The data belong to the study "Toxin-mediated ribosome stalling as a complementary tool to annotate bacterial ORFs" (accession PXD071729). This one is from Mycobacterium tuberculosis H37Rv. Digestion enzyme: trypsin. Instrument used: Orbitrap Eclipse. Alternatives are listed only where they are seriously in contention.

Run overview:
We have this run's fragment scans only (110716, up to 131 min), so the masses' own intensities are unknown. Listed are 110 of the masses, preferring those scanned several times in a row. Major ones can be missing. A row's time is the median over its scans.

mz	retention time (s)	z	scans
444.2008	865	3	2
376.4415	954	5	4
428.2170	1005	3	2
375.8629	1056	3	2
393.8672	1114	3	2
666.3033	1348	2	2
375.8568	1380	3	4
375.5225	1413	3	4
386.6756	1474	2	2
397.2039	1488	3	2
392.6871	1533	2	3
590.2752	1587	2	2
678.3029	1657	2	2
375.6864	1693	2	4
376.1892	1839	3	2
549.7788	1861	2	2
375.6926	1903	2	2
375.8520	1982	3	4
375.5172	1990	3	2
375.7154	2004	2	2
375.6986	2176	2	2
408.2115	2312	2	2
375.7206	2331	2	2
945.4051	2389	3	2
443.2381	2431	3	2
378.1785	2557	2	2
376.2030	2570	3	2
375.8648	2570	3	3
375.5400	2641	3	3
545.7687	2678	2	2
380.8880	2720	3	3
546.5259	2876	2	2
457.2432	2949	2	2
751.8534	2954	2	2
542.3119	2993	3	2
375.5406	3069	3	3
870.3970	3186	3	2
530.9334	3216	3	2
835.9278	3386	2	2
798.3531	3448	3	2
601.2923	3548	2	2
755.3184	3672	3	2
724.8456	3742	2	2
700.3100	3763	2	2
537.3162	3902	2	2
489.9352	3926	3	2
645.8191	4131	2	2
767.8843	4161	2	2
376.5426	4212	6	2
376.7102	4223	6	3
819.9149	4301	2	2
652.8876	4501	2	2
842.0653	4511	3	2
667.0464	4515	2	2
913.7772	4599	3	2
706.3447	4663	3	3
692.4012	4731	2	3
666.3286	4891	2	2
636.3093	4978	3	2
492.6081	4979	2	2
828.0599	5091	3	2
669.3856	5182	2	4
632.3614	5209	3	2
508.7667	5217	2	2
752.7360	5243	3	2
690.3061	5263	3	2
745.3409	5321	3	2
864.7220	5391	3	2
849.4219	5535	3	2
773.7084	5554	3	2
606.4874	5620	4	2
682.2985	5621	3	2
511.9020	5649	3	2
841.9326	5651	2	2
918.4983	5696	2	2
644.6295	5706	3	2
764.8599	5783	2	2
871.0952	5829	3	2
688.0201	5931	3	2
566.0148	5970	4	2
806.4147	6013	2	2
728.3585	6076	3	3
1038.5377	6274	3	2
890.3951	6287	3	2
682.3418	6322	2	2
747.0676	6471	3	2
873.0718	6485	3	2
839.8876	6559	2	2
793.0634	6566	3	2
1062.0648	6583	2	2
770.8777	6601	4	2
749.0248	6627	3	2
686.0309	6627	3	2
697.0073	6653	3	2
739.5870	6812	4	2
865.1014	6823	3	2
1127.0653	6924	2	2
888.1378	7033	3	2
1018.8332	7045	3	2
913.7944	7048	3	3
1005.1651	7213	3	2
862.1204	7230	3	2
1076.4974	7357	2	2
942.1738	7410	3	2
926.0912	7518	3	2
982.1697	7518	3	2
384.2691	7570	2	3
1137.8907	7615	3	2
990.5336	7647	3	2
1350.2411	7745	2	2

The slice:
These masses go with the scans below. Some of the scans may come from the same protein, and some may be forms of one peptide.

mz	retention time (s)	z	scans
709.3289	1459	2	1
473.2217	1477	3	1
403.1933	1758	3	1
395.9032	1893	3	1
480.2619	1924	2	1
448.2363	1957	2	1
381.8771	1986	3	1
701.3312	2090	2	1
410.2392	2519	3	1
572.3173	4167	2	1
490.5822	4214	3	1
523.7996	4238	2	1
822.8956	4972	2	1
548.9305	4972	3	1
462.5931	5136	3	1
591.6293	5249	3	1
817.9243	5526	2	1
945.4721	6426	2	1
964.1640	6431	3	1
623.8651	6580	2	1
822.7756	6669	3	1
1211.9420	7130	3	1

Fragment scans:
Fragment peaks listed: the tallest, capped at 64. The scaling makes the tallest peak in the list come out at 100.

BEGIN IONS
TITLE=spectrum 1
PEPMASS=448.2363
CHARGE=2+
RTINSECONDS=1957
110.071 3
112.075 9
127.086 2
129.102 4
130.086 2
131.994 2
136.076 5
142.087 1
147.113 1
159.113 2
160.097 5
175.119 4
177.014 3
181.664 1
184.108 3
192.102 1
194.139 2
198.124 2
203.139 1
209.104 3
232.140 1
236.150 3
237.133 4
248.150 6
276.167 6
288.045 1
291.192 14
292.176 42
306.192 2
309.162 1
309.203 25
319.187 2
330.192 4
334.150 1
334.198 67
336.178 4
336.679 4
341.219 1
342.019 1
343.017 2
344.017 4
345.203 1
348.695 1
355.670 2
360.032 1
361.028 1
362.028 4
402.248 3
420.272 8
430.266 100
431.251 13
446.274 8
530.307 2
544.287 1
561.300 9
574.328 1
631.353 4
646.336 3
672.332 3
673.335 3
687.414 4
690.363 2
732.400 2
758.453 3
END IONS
Annotation:
m/z 175.119: y1+ +R
m/z 232.140: y2+ +G
m/z 402.248: y4+ +GL
m/z 530.307: y5+ +Q
m/z 631.353: y6+ +T
m/z 732.400: y7+ +T
m/z 136.076: Imm-Y
Candidate sequences:
* YTTQGLGR, 0.90
Source protein: Putative diacyglycerol O-acyltransferase Rv0221 (Rv0221, P9WKB7)

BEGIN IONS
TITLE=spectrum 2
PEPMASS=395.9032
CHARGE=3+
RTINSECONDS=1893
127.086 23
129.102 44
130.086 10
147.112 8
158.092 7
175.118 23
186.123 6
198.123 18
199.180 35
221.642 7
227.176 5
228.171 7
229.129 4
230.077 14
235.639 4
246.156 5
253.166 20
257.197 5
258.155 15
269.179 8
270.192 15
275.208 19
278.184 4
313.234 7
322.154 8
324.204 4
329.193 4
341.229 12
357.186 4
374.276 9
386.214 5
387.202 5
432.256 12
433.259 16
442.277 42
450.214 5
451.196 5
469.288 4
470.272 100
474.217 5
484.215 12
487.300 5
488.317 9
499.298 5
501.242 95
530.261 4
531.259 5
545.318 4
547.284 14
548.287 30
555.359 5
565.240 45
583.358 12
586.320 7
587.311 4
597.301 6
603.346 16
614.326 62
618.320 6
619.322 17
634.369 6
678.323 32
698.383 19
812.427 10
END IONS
Annotation:
m/z 147.112: y1+ +K
m/z 275.208: y2+ +K
m/z 374.276: y3+ +V
m/z 488.317: y4+ +N
m/z 603.346: y5+ +D
m/z 270.192: b2+ +LR
m/z 341.229: b3+ +A
m/z 470.272: b4+ +E
m/z 235.639: b4++
m/z 583.358: b5+ +I
m/z 698.383: b6+ +D
m/z 812.427: b7+ +N
m/z 129.102: y1-H2O+
m/z 130.086: y1-NH3+
m/z 257.197: y2-H2O+
m/z 586.320: y5-NH3+
m/z 253.166: b2-NH3+
m/z 127.086: b2-NH3++
m/z 324.204: b3-NH3+
m/z 313.234: a3+
m/z 442.277: a4+
m/z 555.359: a5+
m/z 357.186: internal RAE
Candidate sequences:
* LRAEIDNVKK, 0.99
Source protein: Keratin, type II cytoskeletal 5 (KRT5, P13647, Homo sapiens) (or a close relative), a common contaminant

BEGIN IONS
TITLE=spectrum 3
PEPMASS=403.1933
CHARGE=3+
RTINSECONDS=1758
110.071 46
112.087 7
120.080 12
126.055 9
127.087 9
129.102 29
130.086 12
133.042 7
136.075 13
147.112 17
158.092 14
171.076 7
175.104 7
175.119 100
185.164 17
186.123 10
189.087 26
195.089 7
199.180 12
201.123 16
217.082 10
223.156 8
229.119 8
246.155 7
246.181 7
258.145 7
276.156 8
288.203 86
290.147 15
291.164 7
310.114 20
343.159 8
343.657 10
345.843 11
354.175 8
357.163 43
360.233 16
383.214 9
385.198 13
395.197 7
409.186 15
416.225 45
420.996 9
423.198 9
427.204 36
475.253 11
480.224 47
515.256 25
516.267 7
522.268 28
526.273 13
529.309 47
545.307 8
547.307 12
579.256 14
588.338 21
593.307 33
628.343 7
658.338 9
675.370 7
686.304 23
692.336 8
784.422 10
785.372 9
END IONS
Annotation:
m/z 175.119: y1+ +R
m/z 290.147: y2+ +D
m/z 427.204: y3+ +H
m/z 526.273: y4+ +V
m/z 686.304: y5+ +C[Carbamidomethyl]
m/z 343.657: y5++
m/z 785.372: y6+ +V
m/z 345.843: y8+++ +HL
m/z 310.114: b3+ +DGH
m/z 423.198: b4+ +L
m/z 522.268: b5+ +V
m/z 158.092: y1-NH3+
m/z 110.071: Imm-H
m/z 112.087: Imm-R-NH3
m/z 133.042: Imm-C(cam)
Candidate sequences:
* DGHLVC[Carbamidomethyl]VHDR, 0.99
Source protein: Probable glycerophosphodiester phosphodiesterase 1 (glpQ1, P9WMU3)

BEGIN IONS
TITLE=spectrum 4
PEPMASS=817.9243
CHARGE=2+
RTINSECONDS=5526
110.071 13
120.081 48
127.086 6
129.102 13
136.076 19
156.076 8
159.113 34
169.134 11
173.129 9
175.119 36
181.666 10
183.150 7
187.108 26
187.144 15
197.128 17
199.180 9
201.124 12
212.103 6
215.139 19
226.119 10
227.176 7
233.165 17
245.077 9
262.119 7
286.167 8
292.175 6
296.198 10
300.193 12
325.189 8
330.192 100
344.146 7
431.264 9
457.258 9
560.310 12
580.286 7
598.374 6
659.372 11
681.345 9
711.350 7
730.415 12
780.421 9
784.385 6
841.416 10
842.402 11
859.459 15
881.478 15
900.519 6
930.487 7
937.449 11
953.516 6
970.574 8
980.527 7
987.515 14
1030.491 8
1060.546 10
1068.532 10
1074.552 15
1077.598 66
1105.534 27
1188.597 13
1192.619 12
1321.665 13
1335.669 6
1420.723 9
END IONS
Annotation:
m/z 431.264: y4+
m/z 560.310: y5+ +E
m/z 659.372: y6+ +V
m/z 730.415: y7+ +A
m/z 859.459: y8+ +E
m/z 930.487: y9+ +A
m/z 987.515: y10+ +G
m/z 1074.552: y11+ +S
m/z 1188.597: y12+ +N
m/z 1335.669: y13+ +F
m/z 187.108: b2+ +SV
m/z 300.193: b3+ +L
m/z 129.102: y1-H2O+
m/z 159.113: a2+
m/z 120.081: Imm-F
Candidate sequences:
* SVLFNSGAEAVENAVK, 0.99
Source protein: 4-aminobutyrate aminotransferase (gabT, P9WQ79)

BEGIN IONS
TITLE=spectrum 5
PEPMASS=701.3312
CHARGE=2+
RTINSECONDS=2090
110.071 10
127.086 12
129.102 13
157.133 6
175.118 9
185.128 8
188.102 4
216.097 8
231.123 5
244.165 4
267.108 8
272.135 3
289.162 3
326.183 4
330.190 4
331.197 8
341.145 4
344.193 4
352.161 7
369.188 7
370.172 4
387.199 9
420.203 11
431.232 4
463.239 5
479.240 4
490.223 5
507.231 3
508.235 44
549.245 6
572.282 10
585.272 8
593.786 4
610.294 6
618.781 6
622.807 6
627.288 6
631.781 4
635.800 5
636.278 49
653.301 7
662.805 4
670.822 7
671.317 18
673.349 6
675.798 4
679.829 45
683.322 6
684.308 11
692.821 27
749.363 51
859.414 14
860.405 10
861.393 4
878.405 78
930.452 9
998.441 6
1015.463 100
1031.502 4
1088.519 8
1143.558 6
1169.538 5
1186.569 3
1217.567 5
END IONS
Annotation:
m/z 175.118: y1+ +R
m/z 289.162: y2+ +N
m/z 420.203: y3+ +M
m/z 549.245: y4+ +E
m/z 636.278: y5+ +S
m/z 749.363: y6+ +I
m/z 878.405: y7+ +E
m/z 1015.463: y8+ +H
m/z 508.235: y8++
m/z 1186.569: y9+ +K[Carbamyl]
m/z 593.786: y9++
m/z 216.097: b2+ +NT
m/z 387.199: b3+ +K[Carbamyl]
m/z 653.301: b5+ +HE
m/z 272.135: y2-NH3+
m/z 998.441: y8-NH3+
m/z 1169.538: y9-NH3+
m/z 585.272: y9-NH3++
m/z 635.800: y10-NH3++
m/z 369.188: b3-H2O+
m/z 370.172: b3-NH3+
m/z 507.231: b4-NH3+
m/z 188.102: a2+
m/z 692.821: prec-NH3++
m/z 267.108: internal HE
m/z 110.071: Imm-H
Candidate sequences:
* NTK[Carbamyl]HEISEMNR, 0.85
Source protein: Keratin, type II cytoskeletal 5 (KRT5, P13647, Homo sapiens) (or a close relative), a common contaminant

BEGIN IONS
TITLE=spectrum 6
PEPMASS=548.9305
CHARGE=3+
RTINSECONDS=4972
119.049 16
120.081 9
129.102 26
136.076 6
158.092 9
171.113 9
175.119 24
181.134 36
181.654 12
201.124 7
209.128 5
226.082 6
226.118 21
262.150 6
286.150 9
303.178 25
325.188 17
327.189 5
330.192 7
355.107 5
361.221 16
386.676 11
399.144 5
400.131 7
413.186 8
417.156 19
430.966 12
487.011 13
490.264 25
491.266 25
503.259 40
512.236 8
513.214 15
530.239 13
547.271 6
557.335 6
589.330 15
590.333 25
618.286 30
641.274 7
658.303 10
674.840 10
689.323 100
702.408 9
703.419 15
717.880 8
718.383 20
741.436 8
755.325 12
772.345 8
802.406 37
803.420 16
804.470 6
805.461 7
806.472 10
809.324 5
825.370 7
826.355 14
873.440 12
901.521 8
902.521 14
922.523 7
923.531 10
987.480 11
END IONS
Annotation:
m/z 175.119: y1+ +R
m/z 303.178: y2+ +Q
m/z 503.259: y4+ +AE
m/z 618.286: y5+ +D
m/z 689.323: y6+ +A
m/z 802.406: y7+ +I
m/z 873.440: y8+ +A
m/z 987.480: y9+ +N
m/z 417.156: b4+
m/z 530.239: b5+ +L
m/z 658.303: b6+ +Q
m/z 772.345: b7+ +N
m/z 158.092: y1-NH3+
m/z 286.150: y2-NH3+
m/z 399.144: b4-H2O+
m/z 400.131: b4-NH3+
m/z 512.236: b5-H2O+
m/z 513.214: b5-NH3+
m/z 641.274: b6-NH3+
m/z 755.325: b7-NH3+
m/z 825.370: b8-H2O+
m/z 826.355: b8-NH3+
Candidate sequences:
* QCANLQNAIADAEQR, 0.99
Source protein: Keratin, type II cytoskeletal 5 (KRT5, P13647, Homo sapiens) (or a close relative), a common contaminant

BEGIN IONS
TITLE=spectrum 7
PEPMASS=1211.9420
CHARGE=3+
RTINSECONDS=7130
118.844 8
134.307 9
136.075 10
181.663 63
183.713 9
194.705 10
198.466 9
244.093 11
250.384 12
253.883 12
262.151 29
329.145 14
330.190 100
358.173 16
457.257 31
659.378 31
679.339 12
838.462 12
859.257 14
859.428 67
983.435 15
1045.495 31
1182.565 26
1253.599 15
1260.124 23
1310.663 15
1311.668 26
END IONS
Annotation:
m/z 262.151: y2+ +SR
m/z 859.428: y8+
m/z 1045.495: y9+ +W
m/z 1182.565: y10+ +H
m/z 1253.599: y11+ +A
m/z 1260.124: y22++
m/z 1310.663: y23++ +T
m/z 358.173: b4+
m/z 329.145: internal AEQ
Candidate sequences:
* GSNVAEQLDVTPLGVITEQEWLAHWPTAVNDSR as its M+1 isotope, 0.90
Source protein: Nucleoside triphosphate pyrophosphohydrolase (mazG, P96379)

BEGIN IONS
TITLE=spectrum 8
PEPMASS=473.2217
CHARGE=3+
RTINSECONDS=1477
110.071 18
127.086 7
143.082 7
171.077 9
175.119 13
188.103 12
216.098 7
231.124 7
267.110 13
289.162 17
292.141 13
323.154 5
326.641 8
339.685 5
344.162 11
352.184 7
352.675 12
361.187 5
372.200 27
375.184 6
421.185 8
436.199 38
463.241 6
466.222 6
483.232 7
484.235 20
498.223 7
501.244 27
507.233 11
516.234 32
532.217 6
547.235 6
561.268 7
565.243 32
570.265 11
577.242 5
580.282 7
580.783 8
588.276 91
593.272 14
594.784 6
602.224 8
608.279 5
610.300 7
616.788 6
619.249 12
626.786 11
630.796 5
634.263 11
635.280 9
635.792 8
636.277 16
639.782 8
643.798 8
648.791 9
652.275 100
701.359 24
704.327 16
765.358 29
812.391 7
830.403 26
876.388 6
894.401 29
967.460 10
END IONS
Relative to scan 5, this peptide measures about 16.00 Da heavier. Shared peaks include scan 5's b2+, y1+ and y2+. Shifted by that mass: that scan's y3+ to 436.199, y4+ to 565.243, y5+ to 652.275, y6+ to 765.358, y7+ to 894.401.
Annotation:
m/z 175.119: y1+ +R
m/z 289.162: y2+ +N
m/z 436.199: y3+ +M[Oxidation]
m/z 565.243: y4+ +E
m/z 652.275: y5+ +S
m/z 326.641: y5++
m/z 765.358: y6+ +I
m/z 894.401: y7+ +E
m/z 516.234: y8++ +H
m/z 216.098: b2+ +NT
m/z 372.200: y3-CH4SO+
m/z 501.244: y4-CH4SO+
m/z 547.235: y4-H2O+
m/z 588.276: y5-CH4SO+
m/z 634.263: y5-H2O+
m/z 701.359: y6-CH4SO+
m/z 830.403: y7-CH4SO+
m/z 876.388: y7-H2O+
m/z 967.460: y8-CH4SO+
m/z 484.235: y8-CH4SO++
m/z 593.272: y9-NH3++
m/z 643.798: y10-NH3++
m/z 507.233: b4-NH3+
m/z 636.277: b5-NH3+
m/z 375.184: b6-NH3++
m/z 188.103: a2+
m/z 267.110: internal HE
m/z 110.071: Imm-H
Candidate sequences:
* NTK[Carbamyl]HEISEM[Oxidation]NR, 0.80
* [Carbamyl]-NTKHEISEM[Oxidation]NR, 0.10
The doubt is over which residue is modified.
Source protein: Keratin, type II cytoskeletal 5 (KRT5, P13647, Homo sapiens) (or a close relative), a common contaminant

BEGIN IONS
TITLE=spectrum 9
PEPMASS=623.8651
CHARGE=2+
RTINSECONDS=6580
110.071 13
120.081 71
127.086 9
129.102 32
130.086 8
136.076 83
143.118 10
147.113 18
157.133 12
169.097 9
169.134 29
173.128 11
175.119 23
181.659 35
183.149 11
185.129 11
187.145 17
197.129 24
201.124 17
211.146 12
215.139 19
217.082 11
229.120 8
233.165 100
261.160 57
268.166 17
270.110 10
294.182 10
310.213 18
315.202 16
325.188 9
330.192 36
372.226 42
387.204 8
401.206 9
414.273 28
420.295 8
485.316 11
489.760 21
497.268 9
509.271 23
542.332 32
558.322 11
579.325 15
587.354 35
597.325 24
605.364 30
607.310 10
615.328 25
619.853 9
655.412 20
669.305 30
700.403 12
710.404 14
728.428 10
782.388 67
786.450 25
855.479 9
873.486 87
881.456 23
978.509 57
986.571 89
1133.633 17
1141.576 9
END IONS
Annotation:
m/z 147.113: y1+ +K
m/z 315.202: y3+ +PA
m/z 372.226: y4+ +G
m/z 485.316: y5+ +I
m/z 542.332: y6+ +G
m/z 655.412: y7+ +L
m/z 786.450: y8+ +M
m/z 873.486: y9+ +S
m/z 986.571: y10+ +L
m/z 1133.633: y11+ +F
m/z 261.160: b2+ +IF
m/z 129.102: y1-H2O+
m/z 130.086: y1-NH3+
m/z 201.124: y2-NH3+
m/z 855.479: y9-H2O+
m/z 558.322: y11-H2O++
m/z 233.165: a2+
m/z 268.166: internal IGP
m/z 325.188: internal GIGP
m/z 120.081: Imm-F
Candidate sequences:
* IFLSMLGIGPAK, 0.99
Source protein: Uncharacterized protein (Rv3489, I6YC91)
Another precursor seems to contribute: LTIASEIYPVLC[Carbamidomethyl]GSAFK [z=3] - b2+ 215.139, y2+ 294.182, y5+ 509.271, y6+ 669.305, y7+ 782.388, y8+ 881.456, y9+ 978.509, y10+ 1141.576

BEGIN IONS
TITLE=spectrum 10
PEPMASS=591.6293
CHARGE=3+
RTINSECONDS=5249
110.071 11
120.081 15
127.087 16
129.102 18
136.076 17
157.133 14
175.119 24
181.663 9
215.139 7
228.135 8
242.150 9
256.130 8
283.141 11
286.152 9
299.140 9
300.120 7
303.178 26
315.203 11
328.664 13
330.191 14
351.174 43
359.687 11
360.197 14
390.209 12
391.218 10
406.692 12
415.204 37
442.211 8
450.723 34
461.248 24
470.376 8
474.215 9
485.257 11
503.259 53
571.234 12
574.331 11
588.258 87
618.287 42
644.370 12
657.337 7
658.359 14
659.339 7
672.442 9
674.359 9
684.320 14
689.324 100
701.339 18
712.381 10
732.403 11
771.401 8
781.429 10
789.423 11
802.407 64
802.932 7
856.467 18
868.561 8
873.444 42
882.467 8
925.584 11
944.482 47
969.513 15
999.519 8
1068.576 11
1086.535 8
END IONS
Relative to scan 6, this peptide measures about 128.10 Da heavier. Shared peaks include scan 6's y1+, y2+, y4+, y5+, y6+, y7+ and y8+.
Annotation:
m/z 175.119: y1+ +R
m/z 303.178: y2+ +Q
m/z 503.259: y4+ +AE
m/z 618.287: y5+ +D
m/z 689.324: y6+ +A
m/z 802.407: y7+ +I
m/z 873.444: y8+ +A
m/z 450.723: b8++
m/z 286.152: y2-NH3+
m/z 120.081: b2-H2O++
m/z 442.211: b8-NH3++
Candidate sequences:
* KQCANLQNAIADAEQR, 0.90
Source protein: Keratin, type II cytoskeletal 5 (KRT5, P13647, Homo sapiens) (or a close relative), a common contaminant

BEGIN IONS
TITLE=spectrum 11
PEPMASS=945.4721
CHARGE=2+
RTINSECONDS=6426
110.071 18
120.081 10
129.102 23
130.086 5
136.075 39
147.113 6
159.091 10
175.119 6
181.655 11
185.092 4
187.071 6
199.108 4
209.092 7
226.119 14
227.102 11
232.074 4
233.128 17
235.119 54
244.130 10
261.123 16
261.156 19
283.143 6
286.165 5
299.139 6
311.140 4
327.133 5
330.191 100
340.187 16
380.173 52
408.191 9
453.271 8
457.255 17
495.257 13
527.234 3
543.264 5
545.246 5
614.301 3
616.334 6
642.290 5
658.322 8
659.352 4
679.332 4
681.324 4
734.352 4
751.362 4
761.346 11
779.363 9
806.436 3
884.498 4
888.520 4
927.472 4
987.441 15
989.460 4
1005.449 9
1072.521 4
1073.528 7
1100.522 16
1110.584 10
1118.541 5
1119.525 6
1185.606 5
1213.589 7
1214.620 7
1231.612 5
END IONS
Annotation: no ion series assigned
Candidate sequences: no confident match
Seems to contain ions of: HPYFYAPELLYYANK [z=2] - y1+ 147.113, b2+ 235.119, y2+ 261.156, y4+ 495.257, y5+ 658.322, b8+ 1005.449, y9+ 1110.584, b10+ 1231.612

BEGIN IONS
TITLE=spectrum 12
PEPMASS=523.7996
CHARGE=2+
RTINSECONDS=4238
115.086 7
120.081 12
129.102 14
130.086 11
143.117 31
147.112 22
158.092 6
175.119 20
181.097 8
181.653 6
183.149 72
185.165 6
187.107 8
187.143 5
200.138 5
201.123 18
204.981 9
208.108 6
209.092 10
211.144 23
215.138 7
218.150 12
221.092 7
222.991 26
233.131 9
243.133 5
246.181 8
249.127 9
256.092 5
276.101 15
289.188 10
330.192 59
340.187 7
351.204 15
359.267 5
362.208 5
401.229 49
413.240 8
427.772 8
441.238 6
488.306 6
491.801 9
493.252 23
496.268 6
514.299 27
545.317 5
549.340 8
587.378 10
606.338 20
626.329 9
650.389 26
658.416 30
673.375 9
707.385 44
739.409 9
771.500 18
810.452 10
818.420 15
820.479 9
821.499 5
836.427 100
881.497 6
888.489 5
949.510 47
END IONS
Annotation:
m/z 147.112: y1+ +K
m/z 246.181: y2+ +V
m/z 359.267: y3+ +L
m/z 488.306: y4+ +E
m/z 587.378: y5+ +V
m/z 658.416: y6+ +A
m/z 771.500: y7+ +I
m/z 276.101: b3+ +GAM[Oxidation]
m/z 129.102: y1-H2O+
m/z 130.086: y1-NH3+
m/z 491.801: prec-CH4SO++
Candidate sequences:
* GAM[Oxidation]IAVELVK, 0.90
Source protein: 4-aminobutyrate aminotransferase (gabT, P9WQ79)

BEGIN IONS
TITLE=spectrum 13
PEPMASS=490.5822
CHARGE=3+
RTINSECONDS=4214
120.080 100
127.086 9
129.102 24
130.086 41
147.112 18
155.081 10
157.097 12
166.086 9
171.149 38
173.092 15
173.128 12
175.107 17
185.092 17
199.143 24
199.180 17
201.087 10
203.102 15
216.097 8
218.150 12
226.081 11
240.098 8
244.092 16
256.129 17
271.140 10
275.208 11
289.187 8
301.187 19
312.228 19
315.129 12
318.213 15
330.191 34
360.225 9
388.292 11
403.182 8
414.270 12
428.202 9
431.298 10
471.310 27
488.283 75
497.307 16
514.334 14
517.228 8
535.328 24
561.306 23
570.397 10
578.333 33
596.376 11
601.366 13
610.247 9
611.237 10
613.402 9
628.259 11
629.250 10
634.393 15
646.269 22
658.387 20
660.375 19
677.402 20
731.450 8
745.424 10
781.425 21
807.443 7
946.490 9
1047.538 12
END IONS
Annotation:
m/z 147.112: y1+ +K
m/z 318.213: y2+ +K[Carbamyl]
m/z 431.298: y3+ +L
m/z 578.333: y4+ +M[Oxidation]
m/z 677.402: y5+ +V
m/z 203.102: b2+ +TT
m/z 403.182: b4+ +AE
m/z 517.228: b5+ +N
m/z 646.269: b6+ +E
m/z 129.102: y1-H2O+
m/z 130.086: y1-NH3+
m/z 301.187: y2-NH3+
m/z 414.270: y3-NH3+
m/z 514.334: y4-CH4SO+
m/z 561.306: y4-NH3+
m/z 613.402: y5-CH4SO+
m/z 660.375: y5-NH3+
m/z 807.443: y6-NH3+
m/z 185.092: b2-H2O+
m/z 256.129: b3-H2O+
m/z 628.259: b6-H2O+
m/z 175.107: a2+
m/z 315.129: internal AEN
m/z 120.080: Imm-F
Candidate sequences:
* TTAENEFVM[Oxidation]LK[Carbamyl]K, 0.90
Source protein: Keratin, type II cytoskeletal 5 (KRT5, P13647, Homo sapiens) (or a close relative), a common contaminant

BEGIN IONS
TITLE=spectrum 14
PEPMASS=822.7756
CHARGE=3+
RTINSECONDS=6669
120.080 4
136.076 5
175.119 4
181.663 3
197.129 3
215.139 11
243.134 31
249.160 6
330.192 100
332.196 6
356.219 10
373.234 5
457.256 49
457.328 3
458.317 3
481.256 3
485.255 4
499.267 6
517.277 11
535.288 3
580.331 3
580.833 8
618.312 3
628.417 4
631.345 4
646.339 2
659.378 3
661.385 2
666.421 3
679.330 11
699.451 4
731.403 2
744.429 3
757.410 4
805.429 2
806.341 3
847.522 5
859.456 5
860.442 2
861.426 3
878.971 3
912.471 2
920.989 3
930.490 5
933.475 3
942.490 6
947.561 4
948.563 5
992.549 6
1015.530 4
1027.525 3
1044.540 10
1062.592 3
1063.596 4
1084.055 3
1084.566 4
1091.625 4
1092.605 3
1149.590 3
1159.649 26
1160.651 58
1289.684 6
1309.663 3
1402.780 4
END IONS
Annotation:
m/z 332.196: y3+ +NAK
m/z 631.345: y6+ +ADI
m/z 744.429: y7+ +L
m/z 859.456: y8+ +D
m/z 930.490: y9+ +A
m/z 1044.540: y10+ +N
m/z 992.549: b9+
m/z 1091.625: b10+ +V
m/z 912.471: y9-H2O+
m/z 1027.525: y10-NH3+
m/z 646.339: b12-H2O++
m/z 249.160: a2+
m/z 136.076: Imm-Y
Candidate sequences:
* YIPLHTPAVVMSINADLADINAK, 0.90
Source protein: Possible protease (Rv3668c, I6YGW2)

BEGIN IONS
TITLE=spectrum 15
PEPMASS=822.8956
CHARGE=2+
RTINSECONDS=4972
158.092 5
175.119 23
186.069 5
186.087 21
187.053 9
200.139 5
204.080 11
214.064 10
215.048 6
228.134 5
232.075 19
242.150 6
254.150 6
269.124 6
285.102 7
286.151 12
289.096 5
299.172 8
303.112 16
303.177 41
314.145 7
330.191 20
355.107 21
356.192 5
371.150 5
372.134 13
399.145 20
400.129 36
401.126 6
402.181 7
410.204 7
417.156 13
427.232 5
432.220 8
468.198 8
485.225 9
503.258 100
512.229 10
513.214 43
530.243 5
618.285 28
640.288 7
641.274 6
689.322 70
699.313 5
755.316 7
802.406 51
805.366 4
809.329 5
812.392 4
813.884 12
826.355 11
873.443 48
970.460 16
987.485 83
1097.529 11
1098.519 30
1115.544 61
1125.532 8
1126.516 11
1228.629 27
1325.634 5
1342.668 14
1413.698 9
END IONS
The same neutral mass as scan 6, in a different charge state and at about the same time. Recurring here: scan 6's y1+, y2+, y4+, y5+, y6+, y7+, y8+ and y9+.
Annotation:
m/z 175.119: y1+ +R
m/z 303.177: y2+ +Q
m/z 432.220: y3+ +E
m/z 503.258: y4+ +A
m/z 618.285: y5+ +D
m/z 689.322: y6+ +A
m/z 802.406: y7+ +I
m/z 873.443: y8+ +A
m/z 987.485: y9+ +N
m/z 1115.544: y10+ +Q
m/z 1228.629: y11+ +L
m/z 1342.668: y12+ +N
m/z 1413.698: y13+ +A
m/z 232.075: b2+ +QC
m/z 303.112: b3+ +A
m/z 417.156: b4+ +N
m/z 530.243: b5+ +L
m/z 158.092: y1-NH3+
m/z 286.151: y2-NH3+
m/z 970.460: y9-NH3+
m/z 1097.529: y10-H2O+
m/z 1098.519: y10-NH3+
m/z 1325.634: y12-NH3+
m/z 214.064: b2-H2O+
m/z 215.048: b2-NH3+
m/z 285.102: b3-H2O+
m/z 399.145: b4-H2O+
m/z 400.129: b4-NH3+
m/z 512.229: b5-H2O+
m/z 513.214: b5-NH3+
m/z 640.288: b6-H2O+
m/z 641.274: b6-NH3+
m/z 755.316: b7-NH3+
m/z 826.355: b8-NH3+
m/z 204.080: a2+
m/z 813.884: prec-H2O++
m/z 186.087: internal AN
m/z 200.139: internal NL-CO
m/z 228.134: internal NL
m/z 242.150: internal LQ
m/z 289.096: internal CAN
m/z 299.172: internal ANL
m/z 314.145: internal QNA
m/z 356.192: internal NLQ
m/z 402.181: internal CANL
m/z 427.232: internal ANLQ
Candidate sequences:
* QCANLQNAIADAEQR, 0.99
Source protein: Keratin, type II cytoskeletal 5 (KRT5, P13647, Homo sapiens) (or a close relative), a common contaminant

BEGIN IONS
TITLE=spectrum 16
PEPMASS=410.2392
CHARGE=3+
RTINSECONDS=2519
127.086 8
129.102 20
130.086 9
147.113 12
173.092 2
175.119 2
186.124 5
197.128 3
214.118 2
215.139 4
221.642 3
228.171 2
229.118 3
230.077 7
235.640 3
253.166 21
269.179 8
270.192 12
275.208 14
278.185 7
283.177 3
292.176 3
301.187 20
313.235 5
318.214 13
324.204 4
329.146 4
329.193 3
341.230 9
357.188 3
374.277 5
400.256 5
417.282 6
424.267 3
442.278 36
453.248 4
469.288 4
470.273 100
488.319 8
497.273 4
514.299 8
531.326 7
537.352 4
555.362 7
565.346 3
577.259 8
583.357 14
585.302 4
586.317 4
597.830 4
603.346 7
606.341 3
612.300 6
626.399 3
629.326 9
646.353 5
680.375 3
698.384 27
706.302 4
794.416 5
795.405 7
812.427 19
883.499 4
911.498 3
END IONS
Compared with scan 2, this peptide measures about 43.01 Da heavier. The peaks in common include that scan's b2+, b3+, b4+, b4++, b5+, b6+, b7+ and y1+. Moved by the same mass: that scan's y2+ to 318.214, y3+ to 417.282, y4+ to 531.326, y5+ to 646.353.
Annotation:
m/z 147.113: y1+ +K
m/z 318.214: y2+ +K[Carbamyl]
m/z 417.282: y3+ +V
m/z 531.326: y4+ +N
m/z 646.353: y5+ +D
m/z 270.192: b2+ +LR
m/z 341.230: b3+ +A
m/z 470.273: b4+ +E
m/z 235.640: b4++
m/z 583.357: b5+ +I
m/z 698.384: b6+ +D
m/z 812.427: b7+ +N
m/z 911.498: b8+ +V
m/z 129.102: y1-H2O+
m/z 130.086: y1-NH3+
m/z 301.187: y2-NH3+
m/z 400.256: y3-NH3+
m/z 514.299: y4-NH3+
m/z 629.326: y5-NH3+
m/z 253.166: b2-NH3+
m/z 127.086: b2-NH3++
m/z 324.204: b3-NH3+
m/z 453.248: b4-NH3+
m/z 565.346: b5-H2O+
m/z 283.177: b5-H2O++
m/z 680.375: b6-H2O+
m/z 794.416: b7-H2O+
m/z 795.405: b7-NH3+
m/z 313.235: a3+
m/z 442.278: a4+
m/z 555.362: a5+
m/z 883.499: a8+
m/z 186.124: internal NV-CO
m/z 214.118: internal NV
m/z 229.118: internal ID
m/z 230.077: internal DN
m/z 329.146: internal DNV
m/z 357.188: internal RAE
Candidate sequences:
* LRAEIDNVK[Carbamyl]K, 0.90
Source protein: Keratin, type II cytoskeletal 5 (KRT5, P13647, Homo sapiens) (or a close relative), a common contaminant

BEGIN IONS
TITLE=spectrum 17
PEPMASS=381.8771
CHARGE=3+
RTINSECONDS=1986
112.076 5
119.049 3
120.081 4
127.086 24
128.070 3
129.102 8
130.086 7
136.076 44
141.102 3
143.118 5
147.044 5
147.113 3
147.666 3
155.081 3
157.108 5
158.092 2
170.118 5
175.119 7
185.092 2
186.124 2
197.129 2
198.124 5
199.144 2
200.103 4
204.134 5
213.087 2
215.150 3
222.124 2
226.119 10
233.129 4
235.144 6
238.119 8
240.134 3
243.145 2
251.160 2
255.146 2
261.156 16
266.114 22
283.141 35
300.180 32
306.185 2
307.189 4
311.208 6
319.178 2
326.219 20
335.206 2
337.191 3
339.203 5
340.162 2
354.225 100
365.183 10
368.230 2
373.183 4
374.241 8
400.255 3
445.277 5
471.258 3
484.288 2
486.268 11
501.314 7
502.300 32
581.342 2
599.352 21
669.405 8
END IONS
Annotation:
m/z 175.119: y1+ +R
m/z 501.314: y4+ +PTK
m/z 251.160: y4++
m/z 669.405: y6+ +PA
m/z 335.206: y6++
m/z 157.108: y1-H2O+
m/z 158.092: y1-NH3+
m/z 484.288: y4-NH3+
m/z 235.144: a2+
m/z 136.076: Imm-Y
Candidate sequences:
* YVPDPAPTKR, 0.90
Source protein: Putative diacyglycerol O-acyltransferase Rv0221 (Rv0221, P9WKB7)
Another precursor seems to contribute: YPGAIGGK [z=2] - y1+ 147.113, y2+ 204.134, y3+ 261.156, y4+ 374.241, y5+ 445.277, y6+ 502.300, y7+ 599.352

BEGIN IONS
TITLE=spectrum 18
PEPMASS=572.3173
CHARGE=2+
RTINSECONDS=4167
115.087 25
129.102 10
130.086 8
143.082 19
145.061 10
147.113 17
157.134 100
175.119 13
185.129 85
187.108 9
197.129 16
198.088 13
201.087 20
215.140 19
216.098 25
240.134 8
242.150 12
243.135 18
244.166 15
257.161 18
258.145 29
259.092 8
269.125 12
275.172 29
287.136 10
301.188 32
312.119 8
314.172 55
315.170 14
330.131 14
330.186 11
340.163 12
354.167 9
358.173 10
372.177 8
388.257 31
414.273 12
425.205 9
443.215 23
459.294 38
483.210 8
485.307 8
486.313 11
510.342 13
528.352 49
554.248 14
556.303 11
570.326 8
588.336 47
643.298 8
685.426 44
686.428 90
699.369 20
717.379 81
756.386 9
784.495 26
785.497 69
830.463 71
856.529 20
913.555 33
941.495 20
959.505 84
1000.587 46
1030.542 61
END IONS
Annotation:
m/z 147.113: y1+ +K
m/z 275.172: y2+ +Q
m/z 388.257: y3+ +L
m/z 459.294: y4+ +A
m/z 588.336: y5+ +E
m/z 717.379: y6+ +E
m/z 830.463: y7+ +L
m/z 959.505: y8+ +E
m/z 1030.542: y9+ +A
m/z 185.129: b2+ +LA
m/z 314.172: b3+ +E
m/z 556.303: b5+ +LE
m/z 756.386: b7+ +EA
m/z 129.102: y1-H2O+
m/z 130.086: y1-NH3+
m/z 257.161: y2-H2O+
m/z 258.145: y2-NH3+
m/z 570.326: y5-H2O+
m/z 699.369: y6-H2O+
m/z 941.495: y8-H2O+
m/z 157.134: a2+
m/z 201.087: internal AE
m/z 215.140: internal EL-CO
m/z 242.150: internal LQ
m/z 243.135: internal EL
m/z 259.092: internal EE
m/z 312.119: internal EEA-H2O
m/z 330.131: internal EEA
m/z 354.167: internal ELE-H2O
m/z 372.177: internal ELE
m/z 443.215: internal AELE
Candidate sequences:
* LAELEEALQK, 0.99
Source protein: Keratin, type II cytoskeletal 5 (KRT5, P13647, Homo sapiens) (or a close relative), a common contaminant
Another precursor seems to contribute: AASGAVLSALGPK [z=2] - b2+ 143.082, y2+ 244.166, b4+ 287.136, y3+ 301.188, b5+ 358.173, y4+ 414.273, y5+ 485.307, y7+ 685.426, y8+ 784.495

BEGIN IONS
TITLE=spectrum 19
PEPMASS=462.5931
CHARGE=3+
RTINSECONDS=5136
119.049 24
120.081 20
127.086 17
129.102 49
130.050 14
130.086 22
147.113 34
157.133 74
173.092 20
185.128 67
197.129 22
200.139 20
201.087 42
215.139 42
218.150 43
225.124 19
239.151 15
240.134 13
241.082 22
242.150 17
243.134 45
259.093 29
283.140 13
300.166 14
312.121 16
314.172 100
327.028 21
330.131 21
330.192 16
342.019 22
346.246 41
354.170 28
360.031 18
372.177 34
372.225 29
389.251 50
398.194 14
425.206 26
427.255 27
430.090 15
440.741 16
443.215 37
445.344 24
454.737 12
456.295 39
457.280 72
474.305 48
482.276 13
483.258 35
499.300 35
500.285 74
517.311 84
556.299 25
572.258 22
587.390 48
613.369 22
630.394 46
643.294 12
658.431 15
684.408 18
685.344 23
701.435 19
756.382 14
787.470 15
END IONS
Against scan 18, the neutral mass is about 242.14 Da heavier. Shared peaks include that scan's b2+, b3+, b5+, b7+ and y1+. Shifted by that mass: scan 18's y2+ to 517.311 (y4+ here), y3+ to 630.394 (y5+ here), y4+ to 701.435 (y6+ here).
Annotation:
m/z 147.113: y1+ +K
m/z 218.150: y2+ +A
m/z 389.251: y3+ +K[Carbamyl]
m/z 517.311: y4+ +Q
m/z 630.394: y5+ +L
m/z 701.435: y6+ +A
m/z 185.128: b2+ +LA
m/z 314.172: b3+ +E
m/z 427.255: b4+ +L
m/z 556.299: b5+ +E
m/z 685.344: b6+ +E
m/z 756.382: b7+ +A
m/z 129.102: y1-H2O+
m/z 130.086: y1-NH3+
m/z 200.139: y2-H2O+
m/z 372.225: y3-NH3+
m/z 499.300: y4-H2O+
m/z 500.285: y4-NH3+
m/z 613.369: y5-NH3+
m/z 684.408: y6-NH3+
m/z 157.133: a2+
m/z 312.121: internal EEA-H2O
m/z 330.131: internal EEA
m/z 372.177: internal ELE
m/z 443.215: internal AELE
Candidate sequences:
* LAELEEALQK[Carbamyl]AK, 0.90
Source protein: Keratin, type II cytoskeletal 5 (KRT5, P13647, Homo sapiens) (or a close relative), a common contaminant

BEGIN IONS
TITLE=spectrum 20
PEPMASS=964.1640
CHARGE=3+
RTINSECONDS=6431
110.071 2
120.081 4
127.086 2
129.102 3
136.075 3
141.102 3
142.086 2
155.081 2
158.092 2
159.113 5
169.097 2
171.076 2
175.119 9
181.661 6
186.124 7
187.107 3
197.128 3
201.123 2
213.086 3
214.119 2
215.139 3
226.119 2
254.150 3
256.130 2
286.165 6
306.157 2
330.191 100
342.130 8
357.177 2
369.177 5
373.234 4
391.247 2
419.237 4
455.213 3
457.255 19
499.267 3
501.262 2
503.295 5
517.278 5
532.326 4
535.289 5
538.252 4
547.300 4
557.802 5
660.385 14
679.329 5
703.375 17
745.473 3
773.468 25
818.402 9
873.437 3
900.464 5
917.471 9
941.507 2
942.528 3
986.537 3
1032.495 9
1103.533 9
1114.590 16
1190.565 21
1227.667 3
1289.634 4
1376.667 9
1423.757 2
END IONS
Annotation:
m/z 175.119: y1+ +R
m/z 503.295: y4+ +NTL
m/z 703.375: y6+ +AE
m/z 818.402: y7+ +D
m/z 917.471: y8+ +V
m/z 1032.495: y9+ +D
m/z 1103.533: y10+ +A
m/z 1190.565: y11+ +S
m/z 1289.634: y12+ +V
m/z 1376.667: y13+ +S
m/z 547.300: b6+
m/z 660.385: b7+ +L
m/z 773.468: b8+ +I
m/z 1114.590: b11+ +PDE
m/z 557.802: b11++
m/z 1227.667: b12+ +I
m/z 158.092: y1-NH3+
m/z 186.124: y3-H2O++
m/z 745.473: a8+
m/z 141.102: internal PA-CO
m/z 159.113: internal SV-CO
m/z 169.097: internal PA
m/z 187.107: internal SV
m/z 197.128: internal IT-H2O
m/z 213.086: internal PD
m/z 215.139: internal IT
m/z 306.157: internal PAH
m/z 342.130: internal PDE
m/z 419.237: internal LPAH
m/z 455.213: internal IPDE
m/z 532.326: internal PAHLI
m/z 110.071: Imm-H
Candidate sequences:
* AGLPAHLIPDEITSVSVSADVDAENTLR, 0.98
Source protein: Nucleoside triphosphate pyrophosphohydrolase (mazG, P96379)

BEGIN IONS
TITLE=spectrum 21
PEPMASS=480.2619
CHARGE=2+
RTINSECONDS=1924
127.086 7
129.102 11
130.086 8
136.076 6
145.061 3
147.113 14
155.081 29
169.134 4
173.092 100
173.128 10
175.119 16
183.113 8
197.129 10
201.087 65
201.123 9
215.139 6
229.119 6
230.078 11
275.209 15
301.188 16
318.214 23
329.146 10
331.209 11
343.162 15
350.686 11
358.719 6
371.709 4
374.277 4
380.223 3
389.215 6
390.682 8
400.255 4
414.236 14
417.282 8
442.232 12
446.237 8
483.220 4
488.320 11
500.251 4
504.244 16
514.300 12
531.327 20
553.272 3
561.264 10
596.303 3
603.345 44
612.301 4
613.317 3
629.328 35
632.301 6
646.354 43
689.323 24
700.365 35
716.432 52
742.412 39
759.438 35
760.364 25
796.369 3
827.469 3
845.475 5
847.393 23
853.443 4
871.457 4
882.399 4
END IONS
Relative to scan 16, the neutral mass is about 269.19 Da lighter. Recurring here: that scan's y1+, y2+, y3+, y4+ and y5+. Moved by the same mass: that scan's b4+ to 201.087 (b2+ here).
Annotation:
m/z 147.113: y1+ +K
m/z 318.214: y2+ +K[Carbamyl]
m/z 417.282: y3+ +V
m/z 531.327: y4+ +N
m/z 646.354: y5+ +D
m/z 759.438: y6+ +I
m/z 380.223: y6++
m/z 201.087: b2+ +AE
m/z 129.102: y1-H2O+
m/z 130.086: y1-NH3+
m/z 301.188: y2-NH3+
m/z 400.255: y3-NH3+
m/z 514.300: y4-NH3+
m/z 629.328: y5-NH3+
m/z 742.412: y6-NH3+
m/z 371.709: y6-NH3++
m/z 871.457: y7-NH3+
m/z 173.092: a2+
m/z 201.123: internal ID-CO
m/z 229.119: internal ID
m/z 230.078: internal DN
m/z 329.146: internal DNV
m/z 343.162: internal IDN
m/z 442.232: internal IDNV
m/z 500.251: internal DNVK[Carbamyl]
Candidate sequences:
* AEIDNVK[Carbamyl]K, 0.90
Source protein: Keratin, type II cytoskeletal 5 (KRT5, P13647, Homo sapiens) (or a close relative), a common contaminant

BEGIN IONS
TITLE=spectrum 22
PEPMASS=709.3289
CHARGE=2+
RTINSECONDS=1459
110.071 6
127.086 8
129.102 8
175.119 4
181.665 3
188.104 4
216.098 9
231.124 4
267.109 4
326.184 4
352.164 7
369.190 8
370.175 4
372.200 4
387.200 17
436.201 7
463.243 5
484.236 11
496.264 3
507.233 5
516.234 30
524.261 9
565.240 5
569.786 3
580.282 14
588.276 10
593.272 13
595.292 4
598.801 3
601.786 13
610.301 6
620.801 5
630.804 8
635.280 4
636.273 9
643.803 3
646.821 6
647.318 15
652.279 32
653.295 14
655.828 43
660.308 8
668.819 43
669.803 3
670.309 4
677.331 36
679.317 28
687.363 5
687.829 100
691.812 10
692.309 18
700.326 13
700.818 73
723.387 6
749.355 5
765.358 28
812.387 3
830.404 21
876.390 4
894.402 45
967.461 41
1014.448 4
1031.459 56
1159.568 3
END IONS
Compared with scan 5, the neutral mass is about 16.00 Da heavier. The peaks in common include that scan's b2+, b3+, b5+ and y1+. Moved by the same mass: that scan's y3+ to 436.201, y4+ to 565.240, y5+ to 652.279, y6+ to 765.358, y7+ to 894.402.
Annotation:
m/z 175.119: y1+ +R
m/z 436.201: y3+ +M[Oxidation]N
m/z 565.240: y4+ +E
m/z 652.279: y5+ +S
m/z 765.358: y6+ +I
m/z 894.402: y7+ +E
m/z 1031.459: y8+ +H
m/z 516.234: y8++
m/z 601.786: y9++ +K[Carbamyl]
m/z 216.098: b2+ +NT
m/z 387.200: b3+ +K[Carbamyl]
m/z 524.261: b4+ +H
m/z 653.295: b5+ +E
m/z 372.200: y3-CH4SO+
m/z 588.276: y5-CH4SO+
m/z 830.404: y7-CH4SO+
m/z 876.390: y7-H2O+
m/z 967.461: y8-CH4SO+
m/z 1014.448: y8-NH3+
m/z 484.236: y8-CH4SO++
m/z 569.786: y9-CH4SO++
m/z 593.272: y9-NH3++
m/z 643.803: y10-NH3++
m/z 369.190: b3-H2O+
m/z 370.175: b3-NH3+
m/z 507.233: b4-NH3+
m/z 636.273: b5-NH3+
m/z 749.355: b6-NH3+
m/z 188.104: a2+
m/z 496.264: a4+
m/z 677.331: prec-CH4SO++
m/z 700.326: prec-H2O++
m/z 700.818: prec-NH3++
m/z 267.109: internal HE
m/z 110.071: Imm-H
Candidate sequences:
* NTK[Carbamyl]HEISEM[Oxidation]NR, 0.85
Source protein: Keratin, type II cytoskeletal 5 (KRT5, P13647, Homo sapiens) (or a close relative), a common contaminant

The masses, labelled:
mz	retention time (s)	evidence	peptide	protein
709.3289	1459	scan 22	NTK[Carbamyl]HEISEM[Oxidation]NR	KRT5 of Homo sapiens (or a close relative), a contaminant
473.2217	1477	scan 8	NTK[Carbamyl]HEISEM[Oxidation]NR (site uncertain)	KRT5 of Homo sapiens (or a close relative), a contaminant
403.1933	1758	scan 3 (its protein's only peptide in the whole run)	DGHLVC[Carbamidomethyl]VHDR	glpQ1 (rests on one peptide)
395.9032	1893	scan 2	LRAEIDNVKK	KRT5 of Homo sapiens (or a close relative), a contaminant
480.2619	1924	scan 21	AEIDNVK[Carbamyl]K	KRT5 of Homo sapiens (or a close relative), a contaminant
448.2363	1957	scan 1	YTTQGLGR	Rv0221
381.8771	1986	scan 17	YVPDPAPTKR	Rv0221
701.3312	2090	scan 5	NTK[Carbamyl]HEISEMNR	KRT5 of Homo sapiens (or a close relative), a contaminant
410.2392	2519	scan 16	LRAEIDNVK[Carbamyl]K	KRT5 of Homo sapiens (or a close relative), a contaminant
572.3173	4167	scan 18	LAELEEALQK	KRT5 of Homo sapiens (or a close relative), a contaminant
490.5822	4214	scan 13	TTAENEFVM[Oxidation]LK[Carbamyl]K	KRT5 of Homo sapiens (or a close relative), a contaminant
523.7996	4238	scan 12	GAM[Oxidation]IAVELVK	gabT
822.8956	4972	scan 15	QCANLQNAIADAEQR	KRT5 of Homo sapiens (or a close relative), a contaminant
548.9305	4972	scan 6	QCANLQNAIADAEQR	KRT5 of Homo sapiens (or a close relative), a contaminant
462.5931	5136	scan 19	LAELEEALQK[Carbamyl]AK	KRT5 of Homo sapiens (or a close relative), a contaminant
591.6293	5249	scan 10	KQCANLQNAIADAEQR	KRT5 of Homo sapiens (or a close relative), a contaminant
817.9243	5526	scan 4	SVLFNSGAEAVENAVK	gabT
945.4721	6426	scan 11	unlabelled	-
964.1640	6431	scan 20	AGLPAHLIPDEITSVSVSADVDAENTLR	mazG
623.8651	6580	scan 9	IFLSMLGIGPAK	Uncharacterized protein (I6YC91)
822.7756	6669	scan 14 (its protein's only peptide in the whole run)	YIPLHTPAVVMSINADLADINAK	Possible protease (I6YGW2) (rests on one peptide)
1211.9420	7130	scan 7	GSNVAEQLDVTPLGVITEQEWLAHWPTAVNDSR as its M+1 isotope	mazG

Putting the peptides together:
- Scans 1 and 17: 2 peptides of Putative diacyglycerol O-acyltransferase Rv0221 (Rv0221, P9WKB7). These scans cover residues 166-175 and 198-205 of its 469 residues.
- Scans 2, 5, 6, 8, 10, 13, 15, 16, 18, 19, 21 and 22: 8 peptides of Keratin, type II cytoskeletal 5 (KRT5, P13647, Homo sapiens), a common contaminant. These scans cover residues 266-277, 381-391, 396-420 and 432-443 of its 590 residues.
- Scans 4 and 12: 2 peptides of 4-aminobutyrate aminotransferase (gabT, P9WQ79). These scans cover residues 120-135 and 378-387 of its 449 residues.
- Scans 7 and 20: 2 peptides of Nucleoside triphosphate pyrophosphohydrolase (mazG, P96379). These scans cover residues 233-260 and 283-315 of its 325 residues.